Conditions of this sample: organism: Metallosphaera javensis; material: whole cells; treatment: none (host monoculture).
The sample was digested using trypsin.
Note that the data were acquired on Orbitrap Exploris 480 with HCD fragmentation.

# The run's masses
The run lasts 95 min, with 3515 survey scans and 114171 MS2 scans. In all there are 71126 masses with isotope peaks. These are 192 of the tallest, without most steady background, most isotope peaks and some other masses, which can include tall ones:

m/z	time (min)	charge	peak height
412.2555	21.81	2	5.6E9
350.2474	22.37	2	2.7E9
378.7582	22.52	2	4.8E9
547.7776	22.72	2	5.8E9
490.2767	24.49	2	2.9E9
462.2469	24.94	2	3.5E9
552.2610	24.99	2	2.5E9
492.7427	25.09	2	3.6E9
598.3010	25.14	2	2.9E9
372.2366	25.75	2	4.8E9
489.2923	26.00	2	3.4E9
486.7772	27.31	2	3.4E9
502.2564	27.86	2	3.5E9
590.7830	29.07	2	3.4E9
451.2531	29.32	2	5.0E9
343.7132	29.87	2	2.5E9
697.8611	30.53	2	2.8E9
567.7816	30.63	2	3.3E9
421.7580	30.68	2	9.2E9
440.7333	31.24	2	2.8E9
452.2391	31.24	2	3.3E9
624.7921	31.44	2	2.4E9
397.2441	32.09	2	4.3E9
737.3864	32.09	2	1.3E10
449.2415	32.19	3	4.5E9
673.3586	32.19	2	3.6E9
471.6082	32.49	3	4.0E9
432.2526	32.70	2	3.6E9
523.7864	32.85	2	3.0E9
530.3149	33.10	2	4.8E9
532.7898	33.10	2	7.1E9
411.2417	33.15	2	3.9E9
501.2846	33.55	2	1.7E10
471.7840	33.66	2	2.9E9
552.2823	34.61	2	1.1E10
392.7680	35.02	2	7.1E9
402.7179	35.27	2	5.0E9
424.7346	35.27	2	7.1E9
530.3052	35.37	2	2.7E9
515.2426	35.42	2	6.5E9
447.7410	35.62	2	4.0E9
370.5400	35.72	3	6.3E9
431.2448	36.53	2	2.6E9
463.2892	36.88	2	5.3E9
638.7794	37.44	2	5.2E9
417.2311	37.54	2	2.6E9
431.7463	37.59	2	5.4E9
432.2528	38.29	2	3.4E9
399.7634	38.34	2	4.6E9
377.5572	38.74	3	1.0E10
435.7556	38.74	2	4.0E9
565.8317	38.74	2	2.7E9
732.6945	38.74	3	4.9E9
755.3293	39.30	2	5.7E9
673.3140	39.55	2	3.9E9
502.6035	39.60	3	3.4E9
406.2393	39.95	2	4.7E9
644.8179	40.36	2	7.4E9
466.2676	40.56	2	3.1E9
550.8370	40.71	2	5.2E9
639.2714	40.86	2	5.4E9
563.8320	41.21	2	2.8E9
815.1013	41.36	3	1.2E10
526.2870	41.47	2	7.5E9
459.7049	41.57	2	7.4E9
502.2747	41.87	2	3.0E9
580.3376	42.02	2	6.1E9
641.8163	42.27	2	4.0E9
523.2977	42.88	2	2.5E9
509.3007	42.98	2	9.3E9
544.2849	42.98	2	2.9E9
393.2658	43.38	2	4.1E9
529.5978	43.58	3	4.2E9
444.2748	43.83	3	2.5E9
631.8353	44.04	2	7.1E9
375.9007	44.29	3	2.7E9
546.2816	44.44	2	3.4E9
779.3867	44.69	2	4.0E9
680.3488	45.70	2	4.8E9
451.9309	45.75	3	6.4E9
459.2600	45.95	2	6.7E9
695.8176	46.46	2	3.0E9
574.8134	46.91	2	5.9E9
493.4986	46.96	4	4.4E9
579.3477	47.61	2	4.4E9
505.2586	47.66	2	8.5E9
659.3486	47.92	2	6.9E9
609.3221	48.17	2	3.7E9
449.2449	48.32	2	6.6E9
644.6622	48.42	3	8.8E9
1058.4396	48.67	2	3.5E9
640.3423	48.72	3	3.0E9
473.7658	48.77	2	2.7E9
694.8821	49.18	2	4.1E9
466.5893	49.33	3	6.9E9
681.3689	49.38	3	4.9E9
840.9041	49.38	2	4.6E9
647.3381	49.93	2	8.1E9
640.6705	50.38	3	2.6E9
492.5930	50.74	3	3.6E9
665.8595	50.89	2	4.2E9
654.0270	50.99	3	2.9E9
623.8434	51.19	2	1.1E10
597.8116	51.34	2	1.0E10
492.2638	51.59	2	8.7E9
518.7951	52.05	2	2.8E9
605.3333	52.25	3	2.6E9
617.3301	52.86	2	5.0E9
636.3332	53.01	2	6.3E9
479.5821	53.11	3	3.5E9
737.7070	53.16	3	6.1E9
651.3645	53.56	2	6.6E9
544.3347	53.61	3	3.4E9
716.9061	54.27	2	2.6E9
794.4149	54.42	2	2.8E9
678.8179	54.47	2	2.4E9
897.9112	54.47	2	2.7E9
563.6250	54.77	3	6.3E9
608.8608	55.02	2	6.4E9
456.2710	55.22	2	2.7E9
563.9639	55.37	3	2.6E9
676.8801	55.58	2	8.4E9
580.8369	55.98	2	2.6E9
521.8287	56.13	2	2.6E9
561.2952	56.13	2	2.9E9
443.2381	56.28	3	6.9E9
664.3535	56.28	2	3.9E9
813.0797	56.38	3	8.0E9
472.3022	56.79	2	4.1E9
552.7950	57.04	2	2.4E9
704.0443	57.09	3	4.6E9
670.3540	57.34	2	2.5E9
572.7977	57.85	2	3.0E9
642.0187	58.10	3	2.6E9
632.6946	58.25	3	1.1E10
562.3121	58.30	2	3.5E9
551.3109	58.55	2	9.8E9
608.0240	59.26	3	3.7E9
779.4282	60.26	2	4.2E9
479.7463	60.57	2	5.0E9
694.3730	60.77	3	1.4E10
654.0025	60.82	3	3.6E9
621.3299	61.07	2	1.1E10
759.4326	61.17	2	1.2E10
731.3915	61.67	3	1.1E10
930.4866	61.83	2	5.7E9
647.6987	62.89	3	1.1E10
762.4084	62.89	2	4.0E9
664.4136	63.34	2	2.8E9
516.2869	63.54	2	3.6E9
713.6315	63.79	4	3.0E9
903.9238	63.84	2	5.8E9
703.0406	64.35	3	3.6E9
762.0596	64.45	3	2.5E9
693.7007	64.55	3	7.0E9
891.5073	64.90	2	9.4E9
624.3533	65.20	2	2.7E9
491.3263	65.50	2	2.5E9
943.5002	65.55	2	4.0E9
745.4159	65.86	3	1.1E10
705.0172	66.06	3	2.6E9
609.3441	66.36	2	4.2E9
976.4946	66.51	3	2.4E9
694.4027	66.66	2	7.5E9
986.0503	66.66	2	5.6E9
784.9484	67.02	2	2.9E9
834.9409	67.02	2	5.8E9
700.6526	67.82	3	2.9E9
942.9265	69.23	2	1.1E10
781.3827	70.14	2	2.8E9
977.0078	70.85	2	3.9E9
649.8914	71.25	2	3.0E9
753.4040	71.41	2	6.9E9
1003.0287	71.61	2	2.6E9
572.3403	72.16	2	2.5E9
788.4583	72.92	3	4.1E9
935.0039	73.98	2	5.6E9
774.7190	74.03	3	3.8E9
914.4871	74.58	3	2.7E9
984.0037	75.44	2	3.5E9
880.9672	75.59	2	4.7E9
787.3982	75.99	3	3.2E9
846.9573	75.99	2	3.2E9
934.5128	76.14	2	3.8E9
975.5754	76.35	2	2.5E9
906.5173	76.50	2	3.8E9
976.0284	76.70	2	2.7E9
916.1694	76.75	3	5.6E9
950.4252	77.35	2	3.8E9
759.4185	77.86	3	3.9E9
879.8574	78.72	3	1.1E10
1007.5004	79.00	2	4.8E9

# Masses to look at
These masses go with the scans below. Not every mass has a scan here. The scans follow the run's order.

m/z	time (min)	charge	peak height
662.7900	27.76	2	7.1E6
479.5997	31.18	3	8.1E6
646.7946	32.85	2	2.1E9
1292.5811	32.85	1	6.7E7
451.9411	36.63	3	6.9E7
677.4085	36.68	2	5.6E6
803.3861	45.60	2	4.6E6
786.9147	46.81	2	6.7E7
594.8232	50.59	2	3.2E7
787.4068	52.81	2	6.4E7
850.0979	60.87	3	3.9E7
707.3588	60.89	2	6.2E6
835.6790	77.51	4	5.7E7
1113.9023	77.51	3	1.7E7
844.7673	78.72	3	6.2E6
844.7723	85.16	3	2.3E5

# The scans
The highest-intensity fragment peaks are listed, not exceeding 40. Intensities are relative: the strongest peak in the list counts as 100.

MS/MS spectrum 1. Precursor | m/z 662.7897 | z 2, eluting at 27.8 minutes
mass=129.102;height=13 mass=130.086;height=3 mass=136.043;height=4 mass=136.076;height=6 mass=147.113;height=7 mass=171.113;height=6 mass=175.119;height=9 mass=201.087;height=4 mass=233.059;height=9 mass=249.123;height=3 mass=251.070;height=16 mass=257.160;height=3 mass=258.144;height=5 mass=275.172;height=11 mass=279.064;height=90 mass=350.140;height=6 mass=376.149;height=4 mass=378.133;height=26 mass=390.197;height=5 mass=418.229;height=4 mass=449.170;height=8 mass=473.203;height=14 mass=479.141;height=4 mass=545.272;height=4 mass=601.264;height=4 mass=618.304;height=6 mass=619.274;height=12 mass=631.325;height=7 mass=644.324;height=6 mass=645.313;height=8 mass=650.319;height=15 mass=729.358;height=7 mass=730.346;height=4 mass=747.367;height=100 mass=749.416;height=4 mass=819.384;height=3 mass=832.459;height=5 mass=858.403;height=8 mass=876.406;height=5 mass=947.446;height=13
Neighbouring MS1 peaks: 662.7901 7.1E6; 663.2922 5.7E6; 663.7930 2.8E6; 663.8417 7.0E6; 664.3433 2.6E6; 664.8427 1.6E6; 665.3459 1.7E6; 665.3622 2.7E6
Peak identities: 147.113 y1, 275.172 y2, 390.197 y3, 650.319 y5, 747.367 y6, 876.406 y7, 947.446 y8, 279.064 b2, 378.133 b3, 449.170 b4, 129.102 y1-H2O, 130.086 y1-NH3, 257.160 y2-H2O, 258.144 y2-NH3, 729.358 y6-H2O, 730.346 y6-NH3, 858.403 y7-H2O, 136.043 a1, 251.070 a2, 350.140 a3, 171.113 internal-VA, 201.087 internal-AE, 376.149 internal-PYD, 473.203 internal-PPYD, 601.264 internal-PPYDQ, 136.076 Imm-Y
Putative peptide: M(diox)DVAEPPYDQK
Estimated probability: 85%
Other possibilities: anything else (confidence 15%)

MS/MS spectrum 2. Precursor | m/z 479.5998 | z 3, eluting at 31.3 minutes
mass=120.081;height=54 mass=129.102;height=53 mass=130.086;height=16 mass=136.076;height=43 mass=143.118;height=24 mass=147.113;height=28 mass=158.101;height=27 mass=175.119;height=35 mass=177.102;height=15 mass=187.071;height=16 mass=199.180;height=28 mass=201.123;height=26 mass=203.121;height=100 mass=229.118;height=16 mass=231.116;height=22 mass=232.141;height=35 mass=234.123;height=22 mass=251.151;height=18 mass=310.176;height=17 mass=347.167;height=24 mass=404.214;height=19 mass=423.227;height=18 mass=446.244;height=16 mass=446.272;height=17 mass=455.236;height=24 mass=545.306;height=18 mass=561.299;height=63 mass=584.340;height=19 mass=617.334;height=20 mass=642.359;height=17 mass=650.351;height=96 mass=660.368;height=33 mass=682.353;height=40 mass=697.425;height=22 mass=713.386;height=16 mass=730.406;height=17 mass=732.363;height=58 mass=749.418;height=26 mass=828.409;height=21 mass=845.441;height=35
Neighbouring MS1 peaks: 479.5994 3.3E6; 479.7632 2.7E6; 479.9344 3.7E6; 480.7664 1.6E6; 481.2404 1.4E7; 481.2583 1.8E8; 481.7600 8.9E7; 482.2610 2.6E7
Peak identities: 175.119 y1, 232.141 y2, 347.167 y3, 545.306 y5, 682.353 b6
Putative peptide: LEREPGPLVVN(deam)GR
Estimated probability: 90%
Other possibilities: none close

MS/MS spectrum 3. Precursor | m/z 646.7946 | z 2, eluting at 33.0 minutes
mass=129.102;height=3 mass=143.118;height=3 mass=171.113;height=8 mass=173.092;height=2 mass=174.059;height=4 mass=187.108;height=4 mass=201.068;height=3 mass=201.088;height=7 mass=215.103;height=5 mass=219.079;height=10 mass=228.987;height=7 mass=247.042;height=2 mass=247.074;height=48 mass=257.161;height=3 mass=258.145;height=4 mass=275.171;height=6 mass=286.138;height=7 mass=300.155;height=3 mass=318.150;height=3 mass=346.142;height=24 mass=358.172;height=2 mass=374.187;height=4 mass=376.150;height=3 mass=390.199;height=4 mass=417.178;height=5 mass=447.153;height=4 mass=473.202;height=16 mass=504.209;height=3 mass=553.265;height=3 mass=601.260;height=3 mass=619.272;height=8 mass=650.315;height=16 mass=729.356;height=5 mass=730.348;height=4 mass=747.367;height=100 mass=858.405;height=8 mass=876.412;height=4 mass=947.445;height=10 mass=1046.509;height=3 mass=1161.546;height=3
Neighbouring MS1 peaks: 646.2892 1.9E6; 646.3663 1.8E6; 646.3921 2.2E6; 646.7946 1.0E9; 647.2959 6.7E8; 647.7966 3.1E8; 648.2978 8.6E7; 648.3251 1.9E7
Compared with scan 1, the neutral mass is about 31.99 Da lighter. The peaks in common include scan 1's y2, y3, y5, y6, y7 and y8. Shifted by that mass: that scan's b2 to 247.074, b3 to 346.142, b4 to 417.178.
Peak identities: 275.171 y2, 390.199 y3, 553.265 y4, 650.315 y5, 747.367 y6, 374.187 y6++, 876.412 y7, 947.445 y8, 1046.509 y9, 1161.546 y10, 247.074 b2, 346.142 b3, 417.178 b4, 129.102 y1-H2O, 257.161 y2-H2O, 258.145 y2-NH3, 729.356 y6-H2O, 730.348 y6-NH3, 858.405 y7-H2O, 219.079 a2, 318.150 a3, 143.118 internal-VA-CO, 171.113 internal-VA, 173.092 internal-AE-CO, 187.108 internal-DV-CO, 201.088 internal-AE, 215.103 internal-DV, 286.138 internal-DVA, 300.155 internal-VAE, 376.150 internal-PYD, 473.202 internal-PPYD, 504.209 internal-PYDQ, 601.260 internal-PPYDQ
Putative peptide: MDVAEPPYDQK
Estimated probability: 99%
Other possibilities: none close

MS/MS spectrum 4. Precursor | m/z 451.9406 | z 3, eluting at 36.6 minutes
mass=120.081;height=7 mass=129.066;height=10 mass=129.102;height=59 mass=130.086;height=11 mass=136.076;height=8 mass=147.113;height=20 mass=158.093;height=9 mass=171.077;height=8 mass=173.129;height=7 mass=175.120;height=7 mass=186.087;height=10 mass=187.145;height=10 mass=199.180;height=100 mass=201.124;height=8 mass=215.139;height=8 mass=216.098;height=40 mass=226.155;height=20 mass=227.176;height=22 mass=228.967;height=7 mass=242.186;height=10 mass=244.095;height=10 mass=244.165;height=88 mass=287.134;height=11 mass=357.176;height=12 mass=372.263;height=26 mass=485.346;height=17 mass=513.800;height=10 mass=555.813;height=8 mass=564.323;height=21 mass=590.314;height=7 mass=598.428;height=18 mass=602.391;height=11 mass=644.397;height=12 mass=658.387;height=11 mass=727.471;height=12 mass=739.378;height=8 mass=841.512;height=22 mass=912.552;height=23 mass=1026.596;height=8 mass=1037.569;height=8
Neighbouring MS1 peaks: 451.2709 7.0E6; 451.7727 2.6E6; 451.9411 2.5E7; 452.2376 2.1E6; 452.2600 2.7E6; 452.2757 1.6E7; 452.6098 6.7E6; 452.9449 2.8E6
Peak identities: 147.113 y1, 244.165 y2, 372.263 y3, 485.346 y4, 598.428 y5, 727.471 y6, 841.512 y7, 912.552 y8, 1026.596 y9, 513.800 y9++, 564.323 y10++, 227.176 b2, 129.102 y1-H2O, 130.086 y1-NH3, 226.155 y2-H2O, 555.813 y10-NH3++, 199.180 a2, 158.093 internal-NA-CO, 186.087 internal-NA, 187.145 internal-LT-CO, 215.139 internal-LT, 216.098 internal-TN, 242.186 internal-LK, 287.134 internal-TNA, 357.176 internal-NEL
Putative peptide: LLTNANELLKPK
Estimated probability: 99%
Other possibilities: none close

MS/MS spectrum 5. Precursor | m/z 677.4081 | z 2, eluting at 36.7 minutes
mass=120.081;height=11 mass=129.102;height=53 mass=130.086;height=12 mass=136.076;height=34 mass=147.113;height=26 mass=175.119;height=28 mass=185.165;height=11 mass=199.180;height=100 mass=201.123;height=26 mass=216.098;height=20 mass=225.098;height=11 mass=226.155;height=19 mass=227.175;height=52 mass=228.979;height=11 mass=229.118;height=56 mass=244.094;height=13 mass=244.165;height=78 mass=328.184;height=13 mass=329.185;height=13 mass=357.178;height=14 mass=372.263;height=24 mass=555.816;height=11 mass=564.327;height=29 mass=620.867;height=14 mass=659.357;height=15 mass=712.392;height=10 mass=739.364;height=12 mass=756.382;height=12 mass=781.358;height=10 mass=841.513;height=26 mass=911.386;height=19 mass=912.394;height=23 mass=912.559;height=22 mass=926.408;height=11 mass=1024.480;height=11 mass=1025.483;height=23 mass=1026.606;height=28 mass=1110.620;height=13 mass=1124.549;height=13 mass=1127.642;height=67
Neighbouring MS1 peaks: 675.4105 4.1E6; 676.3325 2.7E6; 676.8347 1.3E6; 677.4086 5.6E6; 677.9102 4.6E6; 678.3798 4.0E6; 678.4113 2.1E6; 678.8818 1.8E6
The same neutral mass as scan 4, in a different charge state and at about the same time. Shared peaks include that scan's b2, y1, y2, y3, y7, y8, y9 and y10++.
Peak identities: 147.113 y1, 244.165 y2, 372.263 y3, 841.513 y7, 912.559 y8, 1026.606 y9, 1127.642 y10, 564.327 y10++, 620.867 y11++, 227.175 b2, 756.382 b7, 129.102 y1-H2O, 130.086 y1-NH3, 226.155 y2-H2O, 1110.620 y10-NH3, 555.816 y10-NH3++, 739.364 b7-NH3, 199.180 a2, 216.098 internal-TN, 244.094 internal-NE, 329.185 internal-LTN, 357.178 internal-NEL
Putative peptide: LLTNANELLKPK
Estimated probability: 99%
Other possibilities: none close

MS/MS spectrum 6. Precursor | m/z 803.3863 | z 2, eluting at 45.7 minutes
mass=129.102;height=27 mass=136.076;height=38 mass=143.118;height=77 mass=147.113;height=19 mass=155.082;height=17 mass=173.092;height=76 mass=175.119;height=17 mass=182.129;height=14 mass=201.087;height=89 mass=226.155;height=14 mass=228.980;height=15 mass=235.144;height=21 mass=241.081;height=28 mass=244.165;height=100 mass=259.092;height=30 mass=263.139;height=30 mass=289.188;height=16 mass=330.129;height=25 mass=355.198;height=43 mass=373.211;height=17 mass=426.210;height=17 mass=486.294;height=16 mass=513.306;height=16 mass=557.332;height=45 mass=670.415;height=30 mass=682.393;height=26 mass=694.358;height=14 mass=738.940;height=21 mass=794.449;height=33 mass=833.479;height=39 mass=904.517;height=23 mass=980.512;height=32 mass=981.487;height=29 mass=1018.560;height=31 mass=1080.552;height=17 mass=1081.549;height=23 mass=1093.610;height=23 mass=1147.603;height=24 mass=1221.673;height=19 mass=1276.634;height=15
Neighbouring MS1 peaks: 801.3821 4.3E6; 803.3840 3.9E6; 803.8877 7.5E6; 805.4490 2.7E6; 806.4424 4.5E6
Peak identities: 147.113 y1, 244.165 y2, 373.211 y3, 486.294 y4, 557.332 y5, 670.415 y6, 833.479 y7, 904.517 y8, 1018.560 y9, 1147.603 y10, 1276.634 y11, 201.087 b2, 330.129 b3, 129.102 y1-H2O, 226.155 y2-H2O, 355.198 y3-H2O, 173.092 a2, 241.081 internal-EE-H2O, 259.092 internal-EE, 136.076 Imm-Y
Putative peptide: AEEEENAYIALEPK
Estimated probability: 99%
Other possibilities: none close

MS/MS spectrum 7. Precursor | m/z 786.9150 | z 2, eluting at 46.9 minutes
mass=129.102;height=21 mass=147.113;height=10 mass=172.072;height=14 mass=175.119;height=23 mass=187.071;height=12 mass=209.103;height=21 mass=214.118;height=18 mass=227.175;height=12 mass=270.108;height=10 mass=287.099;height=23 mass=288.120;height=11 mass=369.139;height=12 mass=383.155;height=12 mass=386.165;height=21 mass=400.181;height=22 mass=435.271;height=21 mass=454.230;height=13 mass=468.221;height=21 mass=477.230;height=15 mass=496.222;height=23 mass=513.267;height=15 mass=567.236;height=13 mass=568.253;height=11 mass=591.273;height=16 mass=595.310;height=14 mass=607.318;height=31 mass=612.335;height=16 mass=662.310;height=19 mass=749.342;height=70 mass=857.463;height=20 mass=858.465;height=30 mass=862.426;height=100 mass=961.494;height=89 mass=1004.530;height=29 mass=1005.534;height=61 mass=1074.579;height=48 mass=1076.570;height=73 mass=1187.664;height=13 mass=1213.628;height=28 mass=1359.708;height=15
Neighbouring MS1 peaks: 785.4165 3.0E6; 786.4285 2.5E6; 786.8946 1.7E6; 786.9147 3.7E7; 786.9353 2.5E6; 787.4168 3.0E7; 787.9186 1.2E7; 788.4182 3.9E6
Peak identities: 147.113 y1, 477.230 y4, 591.273 y5, 662.310 y6, 749.342 y7, 862.426 y8, 961.494 y9, 1074.579 y10, 1187.664 y11, 1359.708 y13, 214.118 b2, 386.165 b4, 612.335 b6, 129.102 y1-H2O, 369.139 b4-NH3, 595.310 b6-NH3, 172.072 internal-NG, 227.175 internal-LL, 287.099 internal-NGD, 400.181 internal-NGDL
Putative peptide: VNGDLLVISANSQDK
Estimated probability: 99%
Other possibilities: none close

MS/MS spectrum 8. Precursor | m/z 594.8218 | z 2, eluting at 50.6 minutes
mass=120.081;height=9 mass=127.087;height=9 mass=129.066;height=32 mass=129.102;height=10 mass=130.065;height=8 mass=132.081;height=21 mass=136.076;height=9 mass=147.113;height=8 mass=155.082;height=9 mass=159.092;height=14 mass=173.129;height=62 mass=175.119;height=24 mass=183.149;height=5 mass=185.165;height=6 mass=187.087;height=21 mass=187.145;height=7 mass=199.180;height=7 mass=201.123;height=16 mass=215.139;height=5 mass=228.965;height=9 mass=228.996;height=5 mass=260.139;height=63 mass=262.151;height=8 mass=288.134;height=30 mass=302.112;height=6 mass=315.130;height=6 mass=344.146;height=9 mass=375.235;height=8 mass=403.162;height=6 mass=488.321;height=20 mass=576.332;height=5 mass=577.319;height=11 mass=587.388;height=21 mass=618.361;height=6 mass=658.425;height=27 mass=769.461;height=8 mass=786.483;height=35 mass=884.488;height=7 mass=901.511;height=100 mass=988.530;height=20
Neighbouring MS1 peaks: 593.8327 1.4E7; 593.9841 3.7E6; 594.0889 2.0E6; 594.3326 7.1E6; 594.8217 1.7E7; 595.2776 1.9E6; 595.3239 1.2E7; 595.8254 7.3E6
Peak identities: 175.119 y1, 262.151 y2, 375.235 y3, 488.321 y4, 587.388 y5, 658.425 y6, 786.483 y7, 901.511 y8, 288.134 b2, 403.162 b3, 769.461 y7-NH3, 884.488 y8-NH3, 260.139 a2, 173.129 internal-LS-CO, 201.123 internal-LS, 302.112 internal-WD, 315.130 internal-DQA, 159.092 Imm-W
Putative peptide: TWDQAVLLSR
Estimated probability: 99%
Other possibilities: none close

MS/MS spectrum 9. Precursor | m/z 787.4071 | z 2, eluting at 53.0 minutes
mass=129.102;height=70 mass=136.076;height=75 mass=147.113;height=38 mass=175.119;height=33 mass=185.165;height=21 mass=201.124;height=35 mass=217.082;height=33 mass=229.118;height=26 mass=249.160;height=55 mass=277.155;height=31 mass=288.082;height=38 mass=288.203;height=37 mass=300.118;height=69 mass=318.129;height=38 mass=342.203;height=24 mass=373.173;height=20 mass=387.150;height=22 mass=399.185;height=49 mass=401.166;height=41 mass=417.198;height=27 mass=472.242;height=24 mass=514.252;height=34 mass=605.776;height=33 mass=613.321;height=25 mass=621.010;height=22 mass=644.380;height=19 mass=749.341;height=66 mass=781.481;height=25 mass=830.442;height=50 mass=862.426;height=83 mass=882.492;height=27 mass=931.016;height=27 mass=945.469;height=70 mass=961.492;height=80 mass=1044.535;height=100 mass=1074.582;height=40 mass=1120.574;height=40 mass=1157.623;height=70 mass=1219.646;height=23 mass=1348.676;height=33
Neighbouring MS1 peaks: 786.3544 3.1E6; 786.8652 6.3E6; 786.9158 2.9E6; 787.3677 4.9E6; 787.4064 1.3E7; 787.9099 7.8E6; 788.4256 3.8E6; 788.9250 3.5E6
Relative to scan 7, this peptide measures about 0.98 Da heavier. The peaks in common include scan 7's y1, y7, y8, y9 and y10. Moved by the same mass: scan 7's b4 to 387.150, b6 to 613.321.
Peak identities: 147.113 y1, 749.341 y7, 862.426 y8, 961.492 y9, 1074.582 y10, 387.150 b4, 613.321 b6, 129.102 y1-H2O, 373.173 y3-NH3, 472.242 y9-H2O++, 288.082 internal-N(deam)GD, 342.203 internal-DLL, 401.166 internal-N(deam)GDL
Putative peptide: VN(deam)GDLLVISANSQDK
Estimated probability: 90%
Other possibilities: none close

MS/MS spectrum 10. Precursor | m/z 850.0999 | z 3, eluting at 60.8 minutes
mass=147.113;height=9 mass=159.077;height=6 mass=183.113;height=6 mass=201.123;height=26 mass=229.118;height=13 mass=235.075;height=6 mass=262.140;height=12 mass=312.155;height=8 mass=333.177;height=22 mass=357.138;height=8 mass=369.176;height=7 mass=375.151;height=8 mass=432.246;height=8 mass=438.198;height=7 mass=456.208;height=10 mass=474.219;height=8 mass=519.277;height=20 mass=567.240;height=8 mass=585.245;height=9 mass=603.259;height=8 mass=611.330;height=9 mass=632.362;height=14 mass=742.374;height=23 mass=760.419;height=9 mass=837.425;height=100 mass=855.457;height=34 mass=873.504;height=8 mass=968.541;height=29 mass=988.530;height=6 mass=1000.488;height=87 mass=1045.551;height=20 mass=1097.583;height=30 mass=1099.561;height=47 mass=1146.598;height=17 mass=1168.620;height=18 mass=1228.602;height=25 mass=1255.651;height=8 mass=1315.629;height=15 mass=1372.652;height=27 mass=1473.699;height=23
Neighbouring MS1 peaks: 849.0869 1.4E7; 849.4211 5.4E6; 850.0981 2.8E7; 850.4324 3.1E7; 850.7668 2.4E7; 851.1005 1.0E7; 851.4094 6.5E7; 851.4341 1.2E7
Peak identities: 147.113 y1, 262.140 y2, 333.177 y3, 432.246 y4, 519.277 y5, 632.362 y6, 760.419 y7, 873.504 y8, 988.530 y9, 1045.551 y10, 1146.598 y11, 742.374 b6, 855.457 b7, 968.541 b8, 1097.583 b9, 1168.620 b10, 1255.651 b11, 1099.561 b20-H2O++, 159.077 internal-AS, 183.113 internal-LS-H2O, 201.123 internal-LS, 229.118 internal-DL, 235.075 internal-SM(ox)
Putative peptide: VIREEDLLEASM(ox)TGDLQLSVADK
Estimated probability: 99%
Other possibilities: none close

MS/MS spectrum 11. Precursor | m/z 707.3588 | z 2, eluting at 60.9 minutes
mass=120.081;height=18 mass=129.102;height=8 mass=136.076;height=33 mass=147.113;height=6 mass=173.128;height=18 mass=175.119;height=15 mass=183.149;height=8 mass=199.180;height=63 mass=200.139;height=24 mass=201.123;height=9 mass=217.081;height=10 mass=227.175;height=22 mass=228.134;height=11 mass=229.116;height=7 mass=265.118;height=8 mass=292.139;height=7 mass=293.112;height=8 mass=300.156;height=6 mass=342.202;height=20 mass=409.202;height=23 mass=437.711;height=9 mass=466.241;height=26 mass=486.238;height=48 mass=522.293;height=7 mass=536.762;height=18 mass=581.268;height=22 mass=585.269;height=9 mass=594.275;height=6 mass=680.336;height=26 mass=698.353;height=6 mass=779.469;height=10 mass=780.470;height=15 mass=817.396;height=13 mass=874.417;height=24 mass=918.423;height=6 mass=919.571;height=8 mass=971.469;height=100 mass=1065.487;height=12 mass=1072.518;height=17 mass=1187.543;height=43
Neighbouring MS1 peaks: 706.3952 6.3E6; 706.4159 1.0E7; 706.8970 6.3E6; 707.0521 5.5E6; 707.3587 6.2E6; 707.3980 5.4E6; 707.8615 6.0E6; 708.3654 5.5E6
Peak identities: 175.119 y1, 466.241 y4, 581.268 y5, 680.336 y6, 817.396 y7, 409.202 y7++, 874.417 y8, 437.711 y8++, 971.469 y9, 486.238 y9++, 1072.518 y10, 536.762 y10++, 1187.543 y11, 594.275 y11++, 227.175 b2, 342.202 b3, 585.269 y11-H2O++, 522.293 b5-H2O, 199.180 a2, 698.353 precursor-H2O++, 201.123 internal-ID-CO, 217.081 internal-DT, 229.116 internal-ID, 292.139 internal-PGH, 120.081 Imm-F
Putative peptide: LIDTPGHVDFSGR
Estimated probability: 99%
Other possibilities: none close

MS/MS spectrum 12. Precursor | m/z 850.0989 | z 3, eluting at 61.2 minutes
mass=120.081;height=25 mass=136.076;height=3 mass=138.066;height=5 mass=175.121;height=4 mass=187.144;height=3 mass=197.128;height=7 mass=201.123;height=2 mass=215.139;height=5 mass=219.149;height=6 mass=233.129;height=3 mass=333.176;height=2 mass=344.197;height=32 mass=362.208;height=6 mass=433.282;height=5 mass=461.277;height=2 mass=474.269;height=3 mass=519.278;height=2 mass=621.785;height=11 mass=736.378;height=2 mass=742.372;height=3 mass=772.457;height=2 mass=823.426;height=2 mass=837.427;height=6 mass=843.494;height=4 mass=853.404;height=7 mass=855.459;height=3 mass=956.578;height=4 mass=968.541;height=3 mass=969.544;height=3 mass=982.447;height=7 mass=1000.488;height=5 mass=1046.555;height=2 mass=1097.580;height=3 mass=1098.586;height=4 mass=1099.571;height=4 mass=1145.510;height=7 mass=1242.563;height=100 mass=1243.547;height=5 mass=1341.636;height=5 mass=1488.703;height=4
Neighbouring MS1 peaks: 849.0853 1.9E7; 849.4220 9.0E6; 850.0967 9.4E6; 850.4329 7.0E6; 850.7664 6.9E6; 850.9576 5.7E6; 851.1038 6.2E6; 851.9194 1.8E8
The same precursor as scan 10 and at about the same time. Shared peaks include scan 10's b6, b7, b8, b9, y3 and y5.
Peak identities: 333.176 y3, 519.278 y5, 742.372 b6, 855.459 b7, 968.541 b8, 1097.580 b9, 969.544 b8 M+1, 1098.586 b9 M+1
Putative peptide: VIREEDLLEASM(ox)TGDLQLSVADK
Estimated probability: 90%
Other possibilities: none close

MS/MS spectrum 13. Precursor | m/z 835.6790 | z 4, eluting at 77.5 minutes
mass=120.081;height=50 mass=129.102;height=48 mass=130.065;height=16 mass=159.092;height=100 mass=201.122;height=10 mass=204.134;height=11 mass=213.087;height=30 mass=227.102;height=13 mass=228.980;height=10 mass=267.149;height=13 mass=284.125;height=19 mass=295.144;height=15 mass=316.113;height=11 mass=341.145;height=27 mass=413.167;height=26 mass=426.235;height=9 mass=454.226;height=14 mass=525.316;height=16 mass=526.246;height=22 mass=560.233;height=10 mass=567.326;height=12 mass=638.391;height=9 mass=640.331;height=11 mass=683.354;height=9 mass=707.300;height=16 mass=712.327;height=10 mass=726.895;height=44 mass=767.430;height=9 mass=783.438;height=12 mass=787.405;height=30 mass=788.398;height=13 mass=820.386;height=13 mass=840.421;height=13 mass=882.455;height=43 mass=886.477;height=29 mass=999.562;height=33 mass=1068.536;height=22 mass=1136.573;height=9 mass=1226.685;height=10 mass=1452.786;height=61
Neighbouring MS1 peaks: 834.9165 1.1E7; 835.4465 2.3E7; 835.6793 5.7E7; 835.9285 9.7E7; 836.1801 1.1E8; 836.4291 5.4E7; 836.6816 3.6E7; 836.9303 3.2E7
Peak identities: 204.134 y2, 525.316 y5, 787.405 y7, 886.477 y8, 999.562 y9, 1452.786 y13, 726.895 y13++, 783.438 y14++, 638.391 b6, 767.430 b7, 882.455 b8, 1068.536 b9, 129.102 y1-H2O, 201.122 a2, 213.087 internal-PD, 267.149 internal-FF-CO, 284.125 internal-PDA, 295.144 internal-FF, 316.113 internal-DAE, 413.167 internal-PDAE, 454.226 internal-PE(me)NV, 526.246 internal-PAIED, 560.233 internal-PDAEF, 707.300 internal-PDAEFF, 712.327 internal-PAIEDW, 120.081 Imm-F, 159.092 Imm-W
Putative peptide: DLKPAIEDWPDAEFFLPE(me)NVLVFDHALGK
Estimated probability: 30%
Other possibilities: anything else (confidence 70%)

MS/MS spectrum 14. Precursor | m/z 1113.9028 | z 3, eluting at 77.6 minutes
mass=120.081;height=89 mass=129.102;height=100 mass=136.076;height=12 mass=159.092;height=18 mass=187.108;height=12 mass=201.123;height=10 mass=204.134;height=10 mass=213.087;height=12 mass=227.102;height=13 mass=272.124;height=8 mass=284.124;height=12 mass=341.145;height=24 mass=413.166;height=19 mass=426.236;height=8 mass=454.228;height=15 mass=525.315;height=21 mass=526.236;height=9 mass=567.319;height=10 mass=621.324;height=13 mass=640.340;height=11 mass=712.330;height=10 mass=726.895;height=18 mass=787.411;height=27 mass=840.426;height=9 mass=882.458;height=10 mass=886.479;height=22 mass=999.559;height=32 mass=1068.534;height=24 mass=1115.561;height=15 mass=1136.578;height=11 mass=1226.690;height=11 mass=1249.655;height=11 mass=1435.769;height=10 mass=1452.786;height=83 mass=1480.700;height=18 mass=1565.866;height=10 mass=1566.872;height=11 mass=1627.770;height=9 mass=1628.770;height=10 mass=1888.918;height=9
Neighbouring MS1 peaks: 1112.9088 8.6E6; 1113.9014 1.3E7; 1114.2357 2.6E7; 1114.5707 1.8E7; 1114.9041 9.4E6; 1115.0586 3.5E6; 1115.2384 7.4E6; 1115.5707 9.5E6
Peak identities: none
Putative peptide: not identified

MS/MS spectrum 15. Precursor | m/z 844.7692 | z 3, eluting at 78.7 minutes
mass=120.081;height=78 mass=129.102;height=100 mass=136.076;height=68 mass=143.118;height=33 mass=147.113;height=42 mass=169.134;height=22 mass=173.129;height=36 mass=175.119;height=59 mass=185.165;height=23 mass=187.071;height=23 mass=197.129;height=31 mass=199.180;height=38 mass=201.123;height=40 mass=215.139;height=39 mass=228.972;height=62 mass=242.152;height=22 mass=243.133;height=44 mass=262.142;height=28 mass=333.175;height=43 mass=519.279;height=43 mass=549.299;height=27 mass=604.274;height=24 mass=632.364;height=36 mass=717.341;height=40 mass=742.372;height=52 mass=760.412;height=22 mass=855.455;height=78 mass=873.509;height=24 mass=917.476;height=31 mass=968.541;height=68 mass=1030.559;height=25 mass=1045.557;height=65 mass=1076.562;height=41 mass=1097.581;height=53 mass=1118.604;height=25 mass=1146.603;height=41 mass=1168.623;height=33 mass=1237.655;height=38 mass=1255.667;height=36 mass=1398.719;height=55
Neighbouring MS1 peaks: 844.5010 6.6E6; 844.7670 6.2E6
Relative to scan 12, the neutral mass is about 15.99 Da lighter. The peaks in common include scan 12's b6, b7, b8, b9, y3 and y5.
Peak identities: 147.113 y1, 262.142 y2, 333.175 y3, 519.279 y5, 632.364 y6, 760.412 y7, 873.509 y8, 1045.557 y10, 1146.603 y11, 742.372 b6, 855.455 b7, 968.541 b8, 1097.581 b9, 549.299 b9++, 1168.623 b10, 1255.667 b11, 129.102 y1-H2O, 1237.655 b11-H2O, 185.165 a2, 173.129 internal-LS-CO, 187.071 internal-AD, 201.123 internal-LS, 215.139 internal-LE-CO, 242.152 internal-LQ, 243.133 internal-LE
Putative peptide: VIREEDLLEASMTGDLQLSVADK
Estimated probability: 99%
Other possibilities: none close

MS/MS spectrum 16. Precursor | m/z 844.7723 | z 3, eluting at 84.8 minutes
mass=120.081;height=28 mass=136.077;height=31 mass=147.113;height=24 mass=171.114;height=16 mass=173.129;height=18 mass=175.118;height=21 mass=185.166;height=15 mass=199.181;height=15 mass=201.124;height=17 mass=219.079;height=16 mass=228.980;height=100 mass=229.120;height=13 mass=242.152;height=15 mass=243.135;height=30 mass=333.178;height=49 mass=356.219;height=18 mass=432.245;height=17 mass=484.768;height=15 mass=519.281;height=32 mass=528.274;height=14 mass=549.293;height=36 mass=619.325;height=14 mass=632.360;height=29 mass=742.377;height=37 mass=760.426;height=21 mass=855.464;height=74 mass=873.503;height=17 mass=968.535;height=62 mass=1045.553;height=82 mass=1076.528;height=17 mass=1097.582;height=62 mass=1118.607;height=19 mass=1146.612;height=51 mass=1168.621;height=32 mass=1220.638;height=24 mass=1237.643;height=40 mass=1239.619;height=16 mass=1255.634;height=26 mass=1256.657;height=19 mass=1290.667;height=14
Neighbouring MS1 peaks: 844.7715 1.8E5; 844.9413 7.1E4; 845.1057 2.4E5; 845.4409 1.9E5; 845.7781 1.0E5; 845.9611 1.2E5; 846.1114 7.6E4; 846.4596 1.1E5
The same precursor as scan 15, but 6 min later. The peaks in common include scan 15's y1, y3, y5, y6, y7, y8, y10 and y11.
Peak identities: 147.113 y1, 333.178 y3, 432.245 y4, 519.281 y5, 632.360 y6, 760.426 y7, 873.503 y8, 1045.553 y10, 1146.612 y11, 742.377 b6, 855.464 b7, 968.535 b8, 484.768 b8++, 1097.582 b9, 549.293 b9++, 1168.621 b10, 1255.634 b11, 1237.643 b11-H2O, 619.325 b11-H2O++, 185.166 a2, 171.114 internal-VA, 173.129 internal-LS-CO, 201.124 internal-LS, 219.079 internal-SM, 229.120 internal-DL, 242.152 internal-LQ, 243.135 internal-LE, 356.219 internal-LLE, 528.274 internal-IREE
Putative peptide: VIREEDLLEASMTGDLQLSVADK
Estimated probability: 90%
Other possibilities: none close

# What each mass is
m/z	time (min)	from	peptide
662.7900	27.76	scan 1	M(diox)DVAEPPYDQK
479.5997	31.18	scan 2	LEREPGPLVVN(deam)GR
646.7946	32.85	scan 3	MDVAEPPYDQK
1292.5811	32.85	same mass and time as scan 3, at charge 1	MDVAEPPYDQK
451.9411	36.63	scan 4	LLTNANELLKPK
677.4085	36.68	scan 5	LLTNANELLKPK
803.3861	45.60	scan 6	AEEEENAYIALEPK
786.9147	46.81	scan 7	VNGDLLVISANSQDK
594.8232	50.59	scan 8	TWDQAVLLSR
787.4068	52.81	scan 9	VN(deam)GDLLVISANSQDK
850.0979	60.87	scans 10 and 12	VIREEDLLEASM(ox)TGDLQLSVADK
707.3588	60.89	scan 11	LIDTPGHVDFSGR
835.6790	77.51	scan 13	DLKPAIEDWPDAEFFLPE(me)NVLVFDHALGK (only a guess)
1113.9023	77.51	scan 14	unknown
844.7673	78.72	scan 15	VIREEDLLEASMTGDLQLSVADK
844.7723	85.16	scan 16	VIREEDLLEASMTGDLQLSVADK